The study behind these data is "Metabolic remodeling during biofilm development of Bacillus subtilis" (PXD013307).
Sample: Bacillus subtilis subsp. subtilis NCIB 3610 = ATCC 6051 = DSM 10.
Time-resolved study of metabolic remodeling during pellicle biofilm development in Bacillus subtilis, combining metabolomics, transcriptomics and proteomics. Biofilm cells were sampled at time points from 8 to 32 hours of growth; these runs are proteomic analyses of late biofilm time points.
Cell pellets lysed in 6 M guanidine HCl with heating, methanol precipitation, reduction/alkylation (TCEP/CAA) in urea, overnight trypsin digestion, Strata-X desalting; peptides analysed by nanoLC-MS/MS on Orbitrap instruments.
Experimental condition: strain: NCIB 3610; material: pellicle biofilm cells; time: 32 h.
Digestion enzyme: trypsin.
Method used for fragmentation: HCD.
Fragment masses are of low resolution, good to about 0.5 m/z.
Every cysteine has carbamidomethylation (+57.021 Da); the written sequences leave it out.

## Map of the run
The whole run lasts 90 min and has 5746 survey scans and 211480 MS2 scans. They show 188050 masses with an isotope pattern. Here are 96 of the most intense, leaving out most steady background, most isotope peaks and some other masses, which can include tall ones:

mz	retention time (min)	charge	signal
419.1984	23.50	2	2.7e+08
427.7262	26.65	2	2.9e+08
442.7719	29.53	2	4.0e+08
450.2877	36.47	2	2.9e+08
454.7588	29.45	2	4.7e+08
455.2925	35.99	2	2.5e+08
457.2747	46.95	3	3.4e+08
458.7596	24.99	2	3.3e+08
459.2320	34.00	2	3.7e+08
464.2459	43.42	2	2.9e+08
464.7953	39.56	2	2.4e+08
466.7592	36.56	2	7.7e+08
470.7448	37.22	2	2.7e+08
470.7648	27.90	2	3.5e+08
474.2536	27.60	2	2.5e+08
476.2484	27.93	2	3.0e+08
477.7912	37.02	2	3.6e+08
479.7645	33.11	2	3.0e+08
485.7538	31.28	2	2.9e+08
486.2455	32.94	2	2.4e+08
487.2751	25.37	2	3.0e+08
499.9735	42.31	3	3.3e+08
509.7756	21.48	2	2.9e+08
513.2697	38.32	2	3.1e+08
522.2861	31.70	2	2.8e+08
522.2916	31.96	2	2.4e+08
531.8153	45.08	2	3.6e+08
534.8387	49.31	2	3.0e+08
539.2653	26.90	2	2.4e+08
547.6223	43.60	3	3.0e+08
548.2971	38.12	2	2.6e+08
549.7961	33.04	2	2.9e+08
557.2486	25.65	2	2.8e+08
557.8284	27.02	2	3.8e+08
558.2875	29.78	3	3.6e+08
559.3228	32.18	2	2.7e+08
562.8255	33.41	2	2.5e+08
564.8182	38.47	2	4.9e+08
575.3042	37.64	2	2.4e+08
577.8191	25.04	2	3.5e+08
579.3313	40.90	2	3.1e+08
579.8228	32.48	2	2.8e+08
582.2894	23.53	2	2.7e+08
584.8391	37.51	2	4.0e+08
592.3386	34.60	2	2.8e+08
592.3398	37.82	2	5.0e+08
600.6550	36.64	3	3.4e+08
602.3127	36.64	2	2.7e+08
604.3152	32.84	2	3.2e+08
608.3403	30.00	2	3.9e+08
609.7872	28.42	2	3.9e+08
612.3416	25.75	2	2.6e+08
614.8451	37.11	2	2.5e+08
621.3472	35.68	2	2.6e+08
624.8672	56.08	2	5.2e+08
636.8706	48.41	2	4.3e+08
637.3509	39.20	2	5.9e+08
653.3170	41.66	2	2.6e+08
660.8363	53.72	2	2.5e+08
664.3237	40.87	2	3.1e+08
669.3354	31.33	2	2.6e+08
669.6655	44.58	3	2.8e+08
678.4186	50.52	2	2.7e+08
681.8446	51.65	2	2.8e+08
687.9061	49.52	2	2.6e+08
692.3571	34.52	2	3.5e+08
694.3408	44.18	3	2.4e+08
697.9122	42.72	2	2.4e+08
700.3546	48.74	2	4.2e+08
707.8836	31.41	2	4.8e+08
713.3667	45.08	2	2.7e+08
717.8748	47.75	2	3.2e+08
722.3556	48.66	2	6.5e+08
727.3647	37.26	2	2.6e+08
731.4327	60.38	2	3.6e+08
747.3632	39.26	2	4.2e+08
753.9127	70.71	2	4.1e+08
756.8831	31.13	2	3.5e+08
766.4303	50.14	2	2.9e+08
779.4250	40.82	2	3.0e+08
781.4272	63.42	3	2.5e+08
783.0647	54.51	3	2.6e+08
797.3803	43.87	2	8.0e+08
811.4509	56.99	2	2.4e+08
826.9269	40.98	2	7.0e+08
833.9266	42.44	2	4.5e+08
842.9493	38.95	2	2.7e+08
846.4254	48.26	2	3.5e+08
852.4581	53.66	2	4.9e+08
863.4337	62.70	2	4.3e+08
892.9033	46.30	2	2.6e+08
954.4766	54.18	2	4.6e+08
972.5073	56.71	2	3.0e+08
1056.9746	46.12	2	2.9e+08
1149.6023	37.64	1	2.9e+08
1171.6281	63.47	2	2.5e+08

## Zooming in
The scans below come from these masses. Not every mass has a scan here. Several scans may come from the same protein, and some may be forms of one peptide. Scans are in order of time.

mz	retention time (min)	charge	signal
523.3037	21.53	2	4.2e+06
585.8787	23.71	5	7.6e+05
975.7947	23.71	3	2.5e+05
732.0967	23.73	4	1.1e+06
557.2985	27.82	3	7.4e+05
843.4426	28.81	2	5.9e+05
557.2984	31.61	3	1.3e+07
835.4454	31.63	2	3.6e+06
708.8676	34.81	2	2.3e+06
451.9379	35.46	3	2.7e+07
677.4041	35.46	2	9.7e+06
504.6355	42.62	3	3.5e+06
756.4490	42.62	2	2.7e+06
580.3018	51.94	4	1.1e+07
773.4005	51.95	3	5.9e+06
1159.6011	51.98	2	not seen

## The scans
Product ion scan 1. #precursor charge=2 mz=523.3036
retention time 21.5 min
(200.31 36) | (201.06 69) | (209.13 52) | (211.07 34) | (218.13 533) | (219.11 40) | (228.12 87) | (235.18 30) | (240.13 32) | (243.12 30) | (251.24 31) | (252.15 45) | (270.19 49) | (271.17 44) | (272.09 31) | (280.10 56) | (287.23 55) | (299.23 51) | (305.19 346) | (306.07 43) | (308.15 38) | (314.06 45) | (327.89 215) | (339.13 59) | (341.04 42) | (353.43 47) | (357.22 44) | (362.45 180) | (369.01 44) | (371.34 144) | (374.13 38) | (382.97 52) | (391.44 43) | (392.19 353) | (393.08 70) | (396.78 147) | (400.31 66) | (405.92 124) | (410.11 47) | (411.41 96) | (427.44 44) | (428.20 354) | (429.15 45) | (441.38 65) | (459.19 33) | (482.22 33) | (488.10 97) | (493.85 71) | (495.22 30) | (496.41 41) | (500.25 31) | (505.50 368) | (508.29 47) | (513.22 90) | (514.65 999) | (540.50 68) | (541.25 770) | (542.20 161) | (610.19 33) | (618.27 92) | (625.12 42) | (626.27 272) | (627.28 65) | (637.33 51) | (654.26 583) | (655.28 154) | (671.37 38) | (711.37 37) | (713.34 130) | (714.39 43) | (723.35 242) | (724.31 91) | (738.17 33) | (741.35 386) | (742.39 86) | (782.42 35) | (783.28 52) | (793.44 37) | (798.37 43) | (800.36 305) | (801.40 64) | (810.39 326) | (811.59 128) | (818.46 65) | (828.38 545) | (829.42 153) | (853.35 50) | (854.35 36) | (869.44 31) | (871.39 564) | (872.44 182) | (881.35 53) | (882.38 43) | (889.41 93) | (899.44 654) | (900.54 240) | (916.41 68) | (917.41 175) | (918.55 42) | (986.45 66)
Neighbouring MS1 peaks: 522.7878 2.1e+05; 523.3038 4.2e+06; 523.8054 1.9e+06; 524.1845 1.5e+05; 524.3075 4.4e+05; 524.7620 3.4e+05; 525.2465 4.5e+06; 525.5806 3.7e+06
Peak labels:
y2 +AK 218.13
y3 +S 305.19
y4 +S 392.19
y6 +LL 618.27
y8 +AE 818.46
y9 +A 889.41
b2 +RA 228.12
b3 +A 299.23
b4 +E 428.20
b5 +L 541.25
b6 +L 654.26
b6^2+ 327.89
b7 +S 741.35
b7^2+ 371.34
b8 +S 828.38
b9 +A 899.44
y2-NH3 201.06
b2-NH3 211.07
b6-NH3 637.33
b7-H2O 723.35
b8-H2O 810.39
b9-H2O 881.35
precursor-H2O^2+ 514.65
y4 M+1 393.08
b4 M+1 429.15
b5 M+1 542.20
b6 M+1 655.28
b7 M+1 742.39
b8-H2O M+1 811.59
b8 M+1 829.42
b9 M+1 900.54
Peptide call: RAAELLSSAK - 99%
Source protein: Isochorismate synthase DhbC (dhbC, P45744)

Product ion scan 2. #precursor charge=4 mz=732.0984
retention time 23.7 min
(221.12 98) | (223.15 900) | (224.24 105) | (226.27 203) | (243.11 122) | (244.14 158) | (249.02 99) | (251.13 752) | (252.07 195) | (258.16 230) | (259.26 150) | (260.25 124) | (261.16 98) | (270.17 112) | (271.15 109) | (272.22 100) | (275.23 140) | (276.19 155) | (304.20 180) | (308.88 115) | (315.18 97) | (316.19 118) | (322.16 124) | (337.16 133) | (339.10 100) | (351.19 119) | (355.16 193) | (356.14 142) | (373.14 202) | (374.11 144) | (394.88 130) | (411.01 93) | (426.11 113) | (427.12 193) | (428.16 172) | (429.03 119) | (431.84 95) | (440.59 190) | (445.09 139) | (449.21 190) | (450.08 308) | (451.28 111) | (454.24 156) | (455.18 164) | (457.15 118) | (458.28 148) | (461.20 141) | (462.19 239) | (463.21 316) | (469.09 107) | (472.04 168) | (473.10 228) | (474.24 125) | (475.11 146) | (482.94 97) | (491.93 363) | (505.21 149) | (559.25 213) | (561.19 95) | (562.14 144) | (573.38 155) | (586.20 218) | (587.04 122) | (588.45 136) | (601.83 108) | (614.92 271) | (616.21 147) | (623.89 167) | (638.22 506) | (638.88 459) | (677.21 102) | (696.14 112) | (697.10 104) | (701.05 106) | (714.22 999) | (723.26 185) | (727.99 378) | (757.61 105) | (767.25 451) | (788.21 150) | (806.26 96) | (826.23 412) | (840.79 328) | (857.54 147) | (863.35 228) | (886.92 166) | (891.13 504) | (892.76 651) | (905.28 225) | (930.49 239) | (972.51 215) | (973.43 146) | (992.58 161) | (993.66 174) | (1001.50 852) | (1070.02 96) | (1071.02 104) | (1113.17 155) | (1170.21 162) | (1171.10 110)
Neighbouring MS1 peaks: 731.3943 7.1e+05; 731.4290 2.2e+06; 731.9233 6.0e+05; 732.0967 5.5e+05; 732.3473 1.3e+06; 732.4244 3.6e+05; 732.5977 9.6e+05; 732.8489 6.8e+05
Peak labels:
y5 616.21
y14^2+ 767.25
y15^2+ +F 840.79
y16^2+ +T 891.13
y17^2+ +Y 972.51
y20^2+ +SHG 1113.17
y21^2+ +N 1170.21
y24^3+ +AQH 892.76
b2 +HL 251.13
b3 +A 322.16
b4 +Q 450.08
b6^2+ +HN 351.19
b7^2+ +S 394.88
b8^2+ +H 463.21
b9^2+ +G 491.93
b10^2+ +Y 573.38
b11^2+ +T 623.89
b3-H2O 304.20
a2 223.15
b15^2+ or y22^3+ 826.23
Peptide call: HLAQHNSHGYTFAADVSSQEETSPRR - 99%
Source protein: Isochorismate synthase DhbC (dhbC, P45744)

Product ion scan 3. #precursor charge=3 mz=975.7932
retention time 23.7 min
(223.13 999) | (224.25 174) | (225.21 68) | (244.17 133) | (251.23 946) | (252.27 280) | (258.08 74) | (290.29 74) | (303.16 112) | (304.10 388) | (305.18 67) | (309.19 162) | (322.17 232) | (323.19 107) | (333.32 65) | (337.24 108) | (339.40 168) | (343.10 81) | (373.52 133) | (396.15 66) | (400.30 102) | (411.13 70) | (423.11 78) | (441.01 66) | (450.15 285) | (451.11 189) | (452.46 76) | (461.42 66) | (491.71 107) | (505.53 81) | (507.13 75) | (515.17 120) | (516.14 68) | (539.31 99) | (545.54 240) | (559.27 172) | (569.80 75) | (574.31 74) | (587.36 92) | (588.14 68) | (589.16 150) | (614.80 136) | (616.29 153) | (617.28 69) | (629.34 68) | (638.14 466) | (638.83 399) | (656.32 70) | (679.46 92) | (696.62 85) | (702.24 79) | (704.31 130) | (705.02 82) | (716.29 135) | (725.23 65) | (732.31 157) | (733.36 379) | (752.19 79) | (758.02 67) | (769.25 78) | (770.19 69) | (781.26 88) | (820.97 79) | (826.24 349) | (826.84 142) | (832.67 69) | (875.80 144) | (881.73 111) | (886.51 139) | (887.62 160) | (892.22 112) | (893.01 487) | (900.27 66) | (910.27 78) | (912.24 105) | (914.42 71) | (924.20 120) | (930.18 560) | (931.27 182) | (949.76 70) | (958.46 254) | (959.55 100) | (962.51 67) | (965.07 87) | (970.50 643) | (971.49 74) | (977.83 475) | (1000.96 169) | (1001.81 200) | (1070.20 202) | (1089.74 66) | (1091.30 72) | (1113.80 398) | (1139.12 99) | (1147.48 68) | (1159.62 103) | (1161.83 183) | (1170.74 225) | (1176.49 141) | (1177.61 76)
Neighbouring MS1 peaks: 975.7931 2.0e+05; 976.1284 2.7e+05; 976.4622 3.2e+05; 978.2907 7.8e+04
The same neutral mass as scan 2, in a different charge state and at about the same time. Recurring here: scan 2's b2, b3, b4, b9^2+ and y5.
Peak labels:
y4 515.17
y5 +T 616.29
y10 1176.49
y18^2+ 1000.96
y25^3+ 930.18
b2 +HL 251.23
b3 +A 322.17
b4 +Q 450.15
b5 +H 587.36
b9^2+ 491.71
b16^2+ 875.80
b18^2+ +SS 962.51
y10-NH3 1159.62
b3-H2O 304.10
a2 223.13
b15^2+ or y22^3+ 826.24
y5 M+1 617.28
y10 M+1 1177.61
Peptide call: HLAQHNSHGYTFAADVSSQEETSPRR - 99%
Source protein: Isochorismate synthase DhbC (dhbC, P45744)

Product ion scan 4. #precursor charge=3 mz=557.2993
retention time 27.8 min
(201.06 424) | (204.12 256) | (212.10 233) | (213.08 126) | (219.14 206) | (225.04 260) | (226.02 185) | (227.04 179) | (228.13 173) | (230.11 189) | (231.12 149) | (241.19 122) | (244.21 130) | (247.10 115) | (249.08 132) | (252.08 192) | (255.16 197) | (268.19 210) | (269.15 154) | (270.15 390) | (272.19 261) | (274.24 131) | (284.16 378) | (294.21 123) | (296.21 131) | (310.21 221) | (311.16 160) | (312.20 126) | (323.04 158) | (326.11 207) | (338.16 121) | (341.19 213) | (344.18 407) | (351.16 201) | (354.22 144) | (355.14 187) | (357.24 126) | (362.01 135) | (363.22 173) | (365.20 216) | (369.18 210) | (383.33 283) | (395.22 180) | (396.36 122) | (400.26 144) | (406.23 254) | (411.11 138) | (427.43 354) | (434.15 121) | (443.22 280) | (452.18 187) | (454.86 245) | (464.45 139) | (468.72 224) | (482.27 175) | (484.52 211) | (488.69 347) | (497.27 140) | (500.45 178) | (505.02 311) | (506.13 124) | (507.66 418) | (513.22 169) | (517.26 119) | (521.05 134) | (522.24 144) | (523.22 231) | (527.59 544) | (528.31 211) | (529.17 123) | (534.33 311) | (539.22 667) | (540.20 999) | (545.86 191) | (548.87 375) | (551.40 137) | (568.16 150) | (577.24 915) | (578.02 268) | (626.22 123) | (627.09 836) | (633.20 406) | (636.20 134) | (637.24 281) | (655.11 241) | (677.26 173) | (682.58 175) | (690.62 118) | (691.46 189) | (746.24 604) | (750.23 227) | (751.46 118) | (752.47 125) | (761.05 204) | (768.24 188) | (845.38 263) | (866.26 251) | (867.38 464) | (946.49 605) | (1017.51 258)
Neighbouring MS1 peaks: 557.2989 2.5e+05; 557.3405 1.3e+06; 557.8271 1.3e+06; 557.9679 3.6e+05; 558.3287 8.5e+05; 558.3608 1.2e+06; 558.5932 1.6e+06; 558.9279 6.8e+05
Peak labels:
y2 +PR 272.19
y8^2+ 427.43
y9^2+ +N 484.52
y10^2+ +S 527.59
y11^2+ +V 577.24
y12^2+ +V 627.09
b5 517.26
Peptide call: MGTQVVSNPLAGSRPR - 90%
Source protein: Isochorismate synthase DhbC (dhbC, P45744)

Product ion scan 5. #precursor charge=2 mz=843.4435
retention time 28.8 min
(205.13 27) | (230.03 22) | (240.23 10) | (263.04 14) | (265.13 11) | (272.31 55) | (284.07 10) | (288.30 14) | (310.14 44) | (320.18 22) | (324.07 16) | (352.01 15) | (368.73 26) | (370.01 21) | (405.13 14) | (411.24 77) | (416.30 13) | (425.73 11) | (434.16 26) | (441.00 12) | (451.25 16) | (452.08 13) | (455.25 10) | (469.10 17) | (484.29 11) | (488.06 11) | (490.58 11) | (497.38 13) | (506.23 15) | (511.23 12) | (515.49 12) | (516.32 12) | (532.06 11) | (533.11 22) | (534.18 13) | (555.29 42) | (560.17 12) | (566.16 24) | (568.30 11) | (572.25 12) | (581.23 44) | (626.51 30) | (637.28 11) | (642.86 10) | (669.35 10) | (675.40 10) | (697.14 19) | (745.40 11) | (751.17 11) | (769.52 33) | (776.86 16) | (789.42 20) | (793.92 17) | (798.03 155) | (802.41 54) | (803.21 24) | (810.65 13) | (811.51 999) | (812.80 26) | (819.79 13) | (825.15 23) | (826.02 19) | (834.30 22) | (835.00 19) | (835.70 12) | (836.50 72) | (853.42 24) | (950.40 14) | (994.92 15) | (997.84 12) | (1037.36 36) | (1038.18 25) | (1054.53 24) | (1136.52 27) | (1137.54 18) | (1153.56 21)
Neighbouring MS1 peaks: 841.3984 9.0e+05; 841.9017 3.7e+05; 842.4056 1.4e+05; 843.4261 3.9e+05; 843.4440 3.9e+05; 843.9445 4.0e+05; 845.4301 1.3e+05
Peak labels:
y2 +PR 272.31
y8 853.42
y10 +SN 1054.53
b2 +M[Oxidation]G 205.13
b4 +TQ 434.16
b5 +V 533.11
y3-NH3 411.24
y5-NH3 555.29
y8-NH3 836.50
y11-NH3 1136.52
y11-NH3 M+1 1137.54
Peptide call: M[Oxidation]GTQVVSNPLAGSRPR - 99%
Source protein: Isochorismate synthase DhbC (dhbC, P45744)

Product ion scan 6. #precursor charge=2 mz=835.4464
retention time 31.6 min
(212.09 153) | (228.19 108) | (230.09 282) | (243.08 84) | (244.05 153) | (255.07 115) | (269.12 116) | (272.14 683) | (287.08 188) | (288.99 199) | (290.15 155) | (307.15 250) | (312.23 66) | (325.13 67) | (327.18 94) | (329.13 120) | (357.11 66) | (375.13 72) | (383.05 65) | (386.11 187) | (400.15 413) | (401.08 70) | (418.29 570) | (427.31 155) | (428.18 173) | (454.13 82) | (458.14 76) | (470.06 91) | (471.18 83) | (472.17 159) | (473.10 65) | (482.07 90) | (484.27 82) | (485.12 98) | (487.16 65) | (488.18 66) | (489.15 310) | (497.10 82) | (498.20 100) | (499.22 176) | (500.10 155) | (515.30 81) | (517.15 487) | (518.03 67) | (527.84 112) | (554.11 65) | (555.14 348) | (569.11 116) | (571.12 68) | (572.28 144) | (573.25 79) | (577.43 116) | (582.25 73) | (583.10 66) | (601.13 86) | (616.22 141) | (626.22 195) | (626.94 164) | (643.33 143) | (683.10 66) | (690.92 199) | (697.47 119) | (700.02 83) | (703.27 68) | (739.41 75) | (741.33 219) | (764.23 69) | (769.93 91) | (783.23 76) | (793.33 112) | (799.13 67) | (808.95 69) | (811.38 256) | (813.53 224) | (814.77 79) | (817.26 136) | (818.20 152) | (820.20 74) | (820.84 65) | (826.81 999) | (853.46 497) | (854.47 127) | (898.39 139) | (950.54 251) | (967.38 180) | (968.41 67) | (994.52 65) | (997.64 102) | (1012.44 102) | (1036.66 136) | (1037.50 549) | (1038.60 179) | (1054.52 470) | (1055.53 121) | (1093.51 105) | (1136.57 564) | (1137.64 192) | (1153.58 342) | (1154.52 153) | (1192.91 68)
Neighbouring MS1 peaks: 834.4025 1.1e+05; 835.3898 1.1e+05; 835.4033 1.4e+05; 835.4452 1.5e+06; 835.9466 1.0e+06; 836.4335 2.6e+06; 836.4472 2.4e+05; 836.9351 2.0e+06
The same neutral mass as scan 4, in a different charge state, but 4 min later. Shared peaks include scan 4's b5, y2, y8^2+, y9^2+, y10^2+, y11^2+ and y12^2+.
Peak labels:
y2 +PR 272.14
y3 +R 428.18
y4 +S 515.30
y5 +G 572.28
y6 +A 643.33
y8 +PL 853.46
y8^2+ 427.31
y9 +N 967.38
y9^2+ 484.27
y10 +S 1054.52
y10^2+ 527.84
y11 +V 1153.58
y11^2+ 577.43
y12^2+ +V 626.94
y14^2+ +TQ 741.33
y15^2+ +G 769.93
b5 517.15
b6 +V 616.22
b7 +S 703.27
b8 +N 817.26
y2-NH3 255.07
y4-NH3 498.20
y7-NH3 739.41
y10-NH3 1037.50
y11-NH3 1136.57
b4-H2O 400.15
b5-H2O 499.22
b4 or y8-H2O^2+ 418.29
y13^2+ or b14-H2O^2+ 690.92
precursor-H2O^2+ 826.81
b5 M+1 518.03
y8 M+1 854.47
y9 M+1 968.41
y10-NH3 M+1 1038.60
y10 M+1 1055.53
y11-NH3 M+1 1137.64
y11 M+1 1154.52
Peptide call: MGTQVVSNPLAGSRPR - 99%
Source protein: Isochorismate synthase DhbC (dhbC, P45744)

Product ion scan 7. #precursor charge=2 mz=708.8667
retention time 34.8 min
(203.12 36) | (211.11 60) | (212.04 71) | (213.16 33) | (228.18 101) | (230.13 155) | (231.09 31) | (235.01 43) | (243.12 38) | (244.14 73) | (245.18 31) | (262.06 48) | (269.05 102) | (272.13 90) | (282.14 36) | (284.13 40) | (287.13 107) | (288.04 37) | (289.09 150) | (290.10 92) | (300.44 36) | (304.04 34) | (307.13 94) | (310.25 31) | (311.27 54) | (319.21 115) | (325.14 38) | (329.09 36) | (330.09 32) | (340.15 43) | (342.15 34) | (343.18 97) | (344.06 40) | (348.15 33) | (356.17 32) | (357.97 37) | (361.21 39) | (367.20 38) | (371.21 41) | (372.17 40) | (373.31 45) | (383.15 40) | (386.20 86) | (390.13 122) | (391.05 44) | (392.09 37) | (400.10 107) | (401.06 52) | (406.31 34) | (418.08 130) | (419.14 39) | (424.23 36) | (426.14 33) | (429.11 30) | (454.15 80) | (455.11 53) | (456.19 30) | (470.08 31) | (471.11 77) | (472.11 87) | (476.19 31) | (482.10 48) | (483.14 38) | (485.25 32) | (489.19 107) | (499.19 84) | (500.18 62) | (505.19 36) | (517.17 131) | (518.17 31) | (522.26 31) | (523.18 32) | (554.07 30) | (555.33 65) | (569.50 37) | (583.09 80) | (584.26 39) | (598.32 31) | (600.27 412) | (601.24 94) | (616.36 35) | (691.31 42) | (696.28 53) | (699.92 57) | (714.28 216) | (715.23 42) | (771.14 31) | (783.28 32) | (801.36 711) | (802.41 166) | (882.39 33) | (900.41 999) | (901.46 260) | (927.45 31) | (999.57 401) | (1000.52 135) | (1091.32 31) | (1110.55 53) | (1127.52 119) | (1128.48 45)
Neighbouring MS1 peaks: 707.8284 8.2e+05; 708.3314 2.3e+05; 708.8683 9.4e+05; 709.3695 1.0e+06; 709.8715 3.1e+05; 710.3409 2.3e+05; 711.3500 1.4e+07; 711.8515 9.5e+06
Relative to scan 6, the neutral mass is about 253.16 Da lighter. The peaks in common include scan 6's b5 and b6. Shifted by that mass: that scan's y5 to 319.21 (y3 here), y6 to 390.13 (y4 here), y8 to 600.27 (y6 here), y9 to 714.28 (y7 here), y10 to 801.36 (y8 here).
Peak labels:
y3 +GSR 319.21
y4 +A 390.13
y6 +PL 600.27
y7 +N 714.28
y8 +S 801.36
y9 +V 900.41
y10 +V 999.57
y11 +Q 1127.52
b4 418.08
b5 +V 517.17
b6 +V 616.36
y5-H2O 485.25
y7-H2O 696.28
y9-H2O 882.39
y11-NH3 1110.55
b3-H2O 272.13
b4-H2O 400.10
b5-H2O 499.19
b6-H2O 598.32
a5 489.19
y4 M+1 391.05
b4 M+1 419.14
b5 M+1 518.17
y6 M+1 601.24
y7 M+1 715.23
y8 M+1 802.41
y9 M+1 901.46
y10 M+1 1000.52
y11 M+1 1128.48
Peptide call: MGTQVVSNPLAGSR - 99%
Source protein: Isochorismate synthase DhbC (dhbC, P45744)

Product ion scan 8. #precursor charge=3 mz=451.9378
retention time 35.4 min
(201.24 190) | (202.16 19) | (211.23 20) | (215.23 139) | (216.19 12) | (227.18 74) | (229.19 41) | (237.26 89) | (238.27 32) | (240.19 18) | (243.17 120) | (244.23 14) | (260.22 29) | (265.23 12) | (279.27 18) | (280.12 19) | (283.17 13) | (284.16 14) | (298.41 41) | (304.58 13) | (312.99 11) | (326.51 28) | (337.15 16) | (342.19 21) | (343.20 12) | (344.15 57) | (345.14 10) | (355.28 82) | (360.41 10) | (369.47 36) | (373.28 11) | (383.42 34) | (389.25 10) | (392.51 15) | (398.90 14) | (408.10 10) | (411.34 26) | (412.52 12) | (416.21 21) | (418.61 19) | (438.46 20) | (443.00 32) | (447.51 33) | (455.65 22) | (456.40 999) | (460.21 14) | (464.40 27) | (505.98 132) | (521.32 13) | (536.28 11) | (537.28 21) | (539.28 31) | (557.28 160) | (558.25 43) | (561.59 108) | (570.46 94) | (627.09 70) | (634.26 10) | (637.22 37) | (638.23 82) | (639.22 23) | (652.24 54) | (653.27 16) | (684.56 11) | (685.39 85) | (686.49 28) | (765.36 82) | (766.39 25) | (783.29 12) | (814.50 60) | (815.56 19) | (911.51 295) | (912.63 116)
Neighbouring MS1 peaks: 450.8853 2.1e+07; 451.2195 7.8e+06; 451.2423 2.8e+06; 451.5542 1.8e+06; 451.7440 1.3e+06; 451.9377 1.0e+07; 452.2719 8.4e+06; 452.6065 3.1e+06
Peak labels:
y2 +IK 260.22
y5 +PSL 557.28
y6 +K 685.39
y7 +E 814.50
y8 +P 911.51
y8^2+ 456.40
y9^2+ +V 505.98
y10^2+ +E 570.46
y11^2+ +L 627.09
b2 +TL 215.23
b3 +E 344.15
y2-NH3 243.17
y3-H2O 355.28
y5 M+1 558.25
y6 M+1 686.49
y7 M+1 815.56
y8 M+1 912.63
Peptide call: TLEVPEKPSLIK - 99%
Source protein: Isochorismate synthase DhbC (dhbC, P45744)

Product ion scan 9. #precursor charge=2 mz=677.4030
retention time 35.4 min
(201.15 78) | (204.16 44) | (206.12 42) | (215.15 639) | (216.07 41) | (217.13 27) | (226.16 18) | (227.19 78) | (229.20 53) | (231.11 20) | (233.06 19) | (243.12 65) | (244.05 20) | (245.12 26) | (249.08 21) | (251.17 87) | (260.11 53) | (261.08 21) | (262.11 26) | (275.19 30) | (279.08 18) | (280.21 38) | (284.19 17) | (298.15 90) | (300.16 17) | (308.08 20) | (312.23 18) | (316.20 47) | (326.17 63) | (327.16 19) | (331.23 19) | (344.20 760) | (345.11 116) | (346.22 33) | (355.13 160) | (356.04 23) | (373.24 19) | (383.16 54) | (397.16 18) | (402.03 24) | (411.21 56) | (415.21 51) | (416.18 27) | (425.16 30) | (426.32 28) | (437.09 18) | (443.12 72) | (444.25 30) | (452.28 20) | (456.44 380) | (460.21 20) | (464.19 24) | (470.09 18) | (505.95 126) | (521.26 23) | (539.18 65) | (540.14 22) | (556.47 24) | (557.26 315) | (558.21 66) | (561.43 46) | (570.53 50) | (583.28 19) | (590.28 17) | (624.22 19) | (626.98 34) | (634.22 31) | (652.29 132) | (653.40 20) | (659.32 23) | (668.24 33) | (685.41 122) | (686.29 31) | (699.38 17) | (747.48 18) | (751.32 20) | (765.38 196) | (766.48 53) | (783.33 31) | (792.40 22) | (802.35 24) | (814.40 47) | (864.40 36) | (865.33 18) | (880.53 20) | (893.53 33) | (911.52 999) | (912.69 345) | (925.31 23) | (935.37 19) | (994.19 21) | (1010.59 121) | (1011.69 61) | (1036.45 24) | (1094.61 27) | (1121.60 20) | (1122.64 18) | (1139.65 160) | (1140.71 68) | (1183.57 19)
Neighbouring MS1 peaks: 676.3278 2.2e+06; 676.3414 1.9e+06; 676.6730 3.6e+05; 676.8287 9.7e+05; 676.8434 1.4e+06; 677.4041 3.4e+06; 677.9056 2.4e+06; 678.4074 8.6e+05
Same neutral mass as scan 8, at another charge and at about the same time. Shared peaks include scan 8's b3, y2, y5, y6, y7, y8, y8^2+ and y9^2+.
Peak labels:
y2 +IK 260.11
y3 +L 373.24
y5 +PS 557.26
y6 +K 685.41
y7 +E 814.40
y8 +P 911.52
y8^2+ 456.44
y9 +V 1010.59
y9^2+ 505.95
y10 +E 1139.65
b2 +TL 215.15
b3 +E 344.20
b4 +V 443.12
b10 1094.61
y2-NH3 243.12
y3-H2O 355.13
y8-H2O 893.53
b3-H2O 326.17
b4-H2O 425.16
b6-NH3 652.29
a3 316.20
a4 415.21
y3-H2O M+1 356.04
b4 M+1 444.25
y5 M+1 558.21
b6-NH3 M+1 653.40
y6 M+1 686.29
y8 M+1 912.69
y9 M+1 1011.69
y10 M+1 1140.71
Peptide call: TLEVPEKPSLIK - 99%
Source protein: Isochorismate synthase DhbC (dhbC, P45744)

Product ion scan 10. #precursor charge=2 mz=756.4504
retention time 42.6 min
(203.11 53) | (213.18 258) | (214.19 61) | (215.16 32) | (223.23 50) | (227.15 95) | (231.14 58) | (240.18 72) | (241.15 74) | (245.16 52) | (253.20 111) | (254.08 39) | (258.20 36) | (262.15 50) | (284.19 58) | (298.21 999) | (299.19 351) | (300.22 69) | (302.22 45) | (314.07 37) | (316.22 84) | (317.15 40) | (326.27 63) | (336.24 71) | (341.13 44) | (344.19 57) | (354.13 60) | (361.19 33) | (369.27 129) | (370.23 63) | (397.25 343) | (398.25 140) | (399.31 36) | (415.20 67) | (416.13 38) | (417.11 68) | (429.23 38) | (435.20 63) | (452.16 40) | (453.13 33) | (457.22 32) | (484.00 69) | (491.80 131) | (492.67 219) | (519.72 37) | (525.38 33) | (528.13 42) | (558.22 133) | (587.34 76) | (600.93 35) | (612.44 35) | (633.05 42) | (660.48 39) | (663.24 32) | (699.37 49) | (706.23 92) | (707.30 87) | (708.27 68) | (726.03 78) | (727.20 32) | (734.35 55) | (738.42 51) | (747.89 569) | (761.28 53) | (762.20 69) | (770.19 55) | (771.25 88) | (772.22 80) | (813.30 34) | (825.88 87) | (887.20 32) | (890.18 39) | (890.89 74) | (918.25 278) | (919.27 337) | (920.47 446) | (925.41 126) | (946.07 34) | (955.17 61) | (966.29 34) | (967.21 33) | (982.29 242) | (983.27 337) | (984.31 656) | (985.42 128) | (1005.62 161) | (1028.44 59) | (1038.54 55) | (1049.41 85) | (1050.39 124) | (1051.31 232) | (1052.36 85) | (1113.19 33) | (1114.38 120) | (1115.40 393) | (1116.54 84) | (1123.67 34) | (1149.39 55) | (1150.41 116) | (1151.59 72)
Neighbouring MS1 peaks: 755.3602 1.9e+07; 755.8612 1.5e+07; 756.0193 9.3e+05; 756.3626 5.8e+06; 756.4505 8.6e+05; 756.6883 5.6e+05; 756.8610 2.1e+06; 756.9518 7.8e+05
Peak labels:
y2 +SR 262.15
y3 +V 361.19
y5 +LL 587.34
b2 +RT 258.20
b6 612.44
b9 +SPE 925.41
b10 +L 1038.54
y2-NH3 245.16
y3-NH3 344.19
b2-H2O 240.18
b2-NH3 241.15
b3-NH3 354.13
Peptide call: RTLLGASPELLVSR - 90%
Source protein: Isochorismate synthase DhbC (dhbC, P45744)

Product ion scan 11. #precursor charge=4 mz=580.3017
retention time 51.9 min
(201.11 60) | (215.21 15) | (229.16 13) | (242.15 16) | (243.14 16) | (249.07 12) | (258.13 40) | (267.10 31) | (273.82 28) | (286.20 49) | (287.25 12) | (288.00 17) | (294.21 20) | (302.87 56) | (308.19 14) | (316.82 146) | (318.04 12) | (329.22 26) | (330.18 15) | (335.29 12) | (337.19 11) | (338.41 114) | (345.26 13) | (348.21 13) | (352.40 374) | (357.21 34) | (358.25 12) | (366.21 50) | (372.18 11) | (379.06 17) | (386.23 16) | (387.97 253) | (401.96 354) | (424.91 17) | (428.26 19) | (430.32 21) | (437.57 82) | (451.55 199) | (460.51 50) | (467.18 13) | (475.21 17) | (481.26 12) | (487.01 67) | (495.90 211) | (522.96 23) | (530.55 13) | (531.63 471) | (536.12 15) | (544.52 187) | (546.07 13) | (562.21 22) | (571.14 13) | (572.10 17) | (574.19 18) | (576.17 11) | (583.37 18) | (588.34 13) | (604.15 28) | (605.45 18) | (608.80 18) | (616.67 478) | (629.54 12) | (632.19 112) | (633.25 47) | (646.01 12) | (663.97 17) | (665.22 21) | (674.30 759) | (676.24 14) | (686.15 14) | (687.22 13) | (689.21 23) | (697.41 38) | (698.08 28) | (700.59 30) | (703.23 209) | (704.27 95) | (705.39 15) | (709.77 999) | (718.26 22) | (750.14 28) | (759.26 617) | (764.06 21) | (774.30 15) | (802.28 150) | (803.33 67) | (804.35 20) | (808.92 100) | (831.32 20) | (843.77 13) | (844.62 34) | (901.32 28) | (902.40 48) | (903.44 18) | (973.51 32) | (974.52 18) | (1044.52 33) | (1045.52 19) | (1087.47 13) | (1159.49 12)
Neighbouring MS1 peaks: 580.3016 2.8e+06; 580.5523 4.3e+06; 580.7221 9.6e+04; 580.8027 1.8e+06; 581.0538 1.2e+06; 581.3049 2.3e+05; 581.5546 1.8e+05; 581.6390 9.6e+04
Peak labels:
y8^2+ 495.90
y9^2+ +A 531.63
y10^3+ +V 387.97
y11^2+ +A 616.67
y12^2+ +D 674.30
y13^2+ +A 709.77
y14^2+ +V 759.26
y15^2+ +V 808.92
b3 +DLH 366.21
b5 +EH 632.19
b5^2+ 316.82
b6 +A 703.23
b6^2+ 352.40
b7 +V 802.28
b7^2+ 401.96
b8^2+ +V 451.55
b10^2+ +AD 544.52
y4-NH3 562.21
y5-NH3 718.26
y7-NH3 902.40
y8-NH3 973.51
y9-NH3 1044.52
a2 201.11
b5 M+1 633.25
b6 M+1 704.27
b7 M+1 803.33
y7-NH3 M+1 903.44
y8-NH3 M+1 974.52
y9-NH3 M+1 1045.52
Peptide call: DLHEHAVVADAVAAALRPFCR - 99%
Source protein: Isochorismate synthase DhbC (dhbC, P45744)

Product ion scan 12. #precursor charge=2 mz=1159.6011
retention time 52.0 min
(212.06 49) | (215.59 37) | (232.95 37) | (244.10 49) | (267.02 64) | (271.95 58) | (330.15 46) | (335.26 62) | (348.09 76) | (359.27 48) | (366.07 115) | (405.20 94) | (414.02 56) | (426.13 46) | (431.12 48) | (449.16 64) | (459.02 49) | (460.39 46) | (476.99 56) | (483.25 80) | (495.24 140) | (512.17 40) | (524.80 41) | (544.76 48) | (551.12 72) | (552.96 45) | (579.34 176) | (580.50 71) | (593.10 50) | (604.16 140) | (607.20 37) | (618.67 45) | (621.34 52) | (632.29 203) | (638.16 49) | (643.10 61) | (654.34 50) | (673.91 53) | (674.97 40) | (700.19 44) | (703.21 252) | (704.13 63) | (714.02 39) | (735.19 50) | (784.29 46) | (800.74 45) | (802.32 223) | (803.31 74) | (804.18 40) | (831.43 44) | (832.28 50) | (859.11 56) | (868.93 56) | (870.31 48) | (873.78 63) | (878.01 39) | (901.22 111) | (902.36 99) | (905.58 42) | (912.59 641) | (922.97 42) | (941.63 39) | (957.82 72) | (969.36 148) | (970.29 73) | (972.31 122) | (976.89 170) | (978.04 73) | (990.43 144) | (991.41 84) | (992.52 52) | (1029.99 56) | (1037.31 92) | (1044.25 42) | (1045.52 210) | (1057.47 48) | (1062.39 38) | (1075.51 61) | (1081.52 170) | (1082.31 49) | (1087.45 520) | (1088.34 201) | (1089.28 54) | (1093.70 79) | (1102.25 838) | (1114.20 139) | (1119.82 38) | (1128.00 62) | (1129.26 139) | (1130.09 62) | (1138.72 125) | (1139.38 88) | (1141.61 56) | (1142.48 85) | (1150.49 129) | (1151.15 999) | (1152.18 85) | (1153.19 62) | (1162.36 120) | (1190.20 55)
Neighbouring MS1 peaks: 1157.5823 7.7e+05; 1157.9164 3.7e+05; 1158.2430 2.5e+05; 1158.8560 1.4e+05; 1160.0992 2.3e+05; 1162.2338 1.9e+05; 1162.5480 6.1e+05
Same neutral mass as scan 11, in a different charge state and at about the same time. Shared peaks include scan 11's b3, b5, b6 and b7.
Peak labels:
y2 +CR 335.26
y4 +PF 579.34
y5 +R 735.19
y8 +AAL 990.43
y17^2+ 912.59
y18^2+ +E 976.89
y19^2+ +H 1045.52
y20^2+ +L 1102.25
b3 +DLH 366.07
b4 +E 495.24
b5 +H 632.29
b6 +A 703.21
b7 +V 802.32
b8 +V 901.22
b9 +A 972.31
b10 +D 1087.45
y6-NH3 831.43
b3-H2O 348.09
b7-H2O 784.29
a5 604.16
precursor-H2O^2+ 1150.49
y4 M+1 580.50
b6 M+1 704.13
b7 M+1 803.31
y8 M+1 991.41
b10 M+1 1088.34
Peptide call: DLHEHAVVADAVAAALRPFCR - 99%
Source protein: Isochorismate synthase DhbC (dhbC, P45744)

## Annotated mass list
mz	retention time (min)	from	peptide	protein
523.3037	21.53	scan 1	RAAELLSSAK	dhbC
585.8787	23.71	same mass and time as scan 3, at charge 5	HLAQHNSHGYTFAADVSSQEETSPRR	dhbC
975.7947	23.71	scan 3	HLAQHNSHGYTFAADVSSQEETSPRR	dhbC
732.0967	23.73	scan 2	HLAQHNSHGYTFAADVSSQEETSPRR	dhbC
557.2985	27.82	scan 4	MGTQVVSNPLAGSRPR	dhbC
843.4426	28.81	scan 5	M[Oxidation]GTQVVSNPLAGSRPR	dhbC
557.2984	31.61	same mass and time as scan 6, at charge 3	MGTQVVSNPLAGSRPR	dhbC
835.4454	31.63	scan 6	MGTQVVSNPLAGSRPR	dhbC
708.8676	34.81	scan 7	MGTQVVSNPLAGSR	dhbC
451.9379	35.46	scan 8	TLEVPEKPSLIK	dhbC
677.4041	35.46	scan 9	TLEVPEKPSLIK	dhbC
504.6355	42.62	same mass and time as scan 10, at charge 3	RTLLGASPELLVSR	dhbC
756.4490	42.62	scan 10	RTLLGASPELLVSR	dhbC
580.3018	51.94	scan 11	DLHEHAVVADAVAAALRPFCR	dhbC
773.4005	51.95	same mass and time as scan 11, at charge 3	DLHEHAVVADAVAAALRPFCR	dhbC
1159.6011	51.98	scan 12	DLHEHAVVADAVAAALRPFCR	dhbC

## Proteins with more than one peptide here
- Scans 1, 2, 3, 4, 5, 6, 7, 8, 9, 10, 11 and 12: 7 peptides of Isochorismate synthase DhbC (dhbC, P45744). These scans cover residues 168-222 and 232-274 of its 398 residues.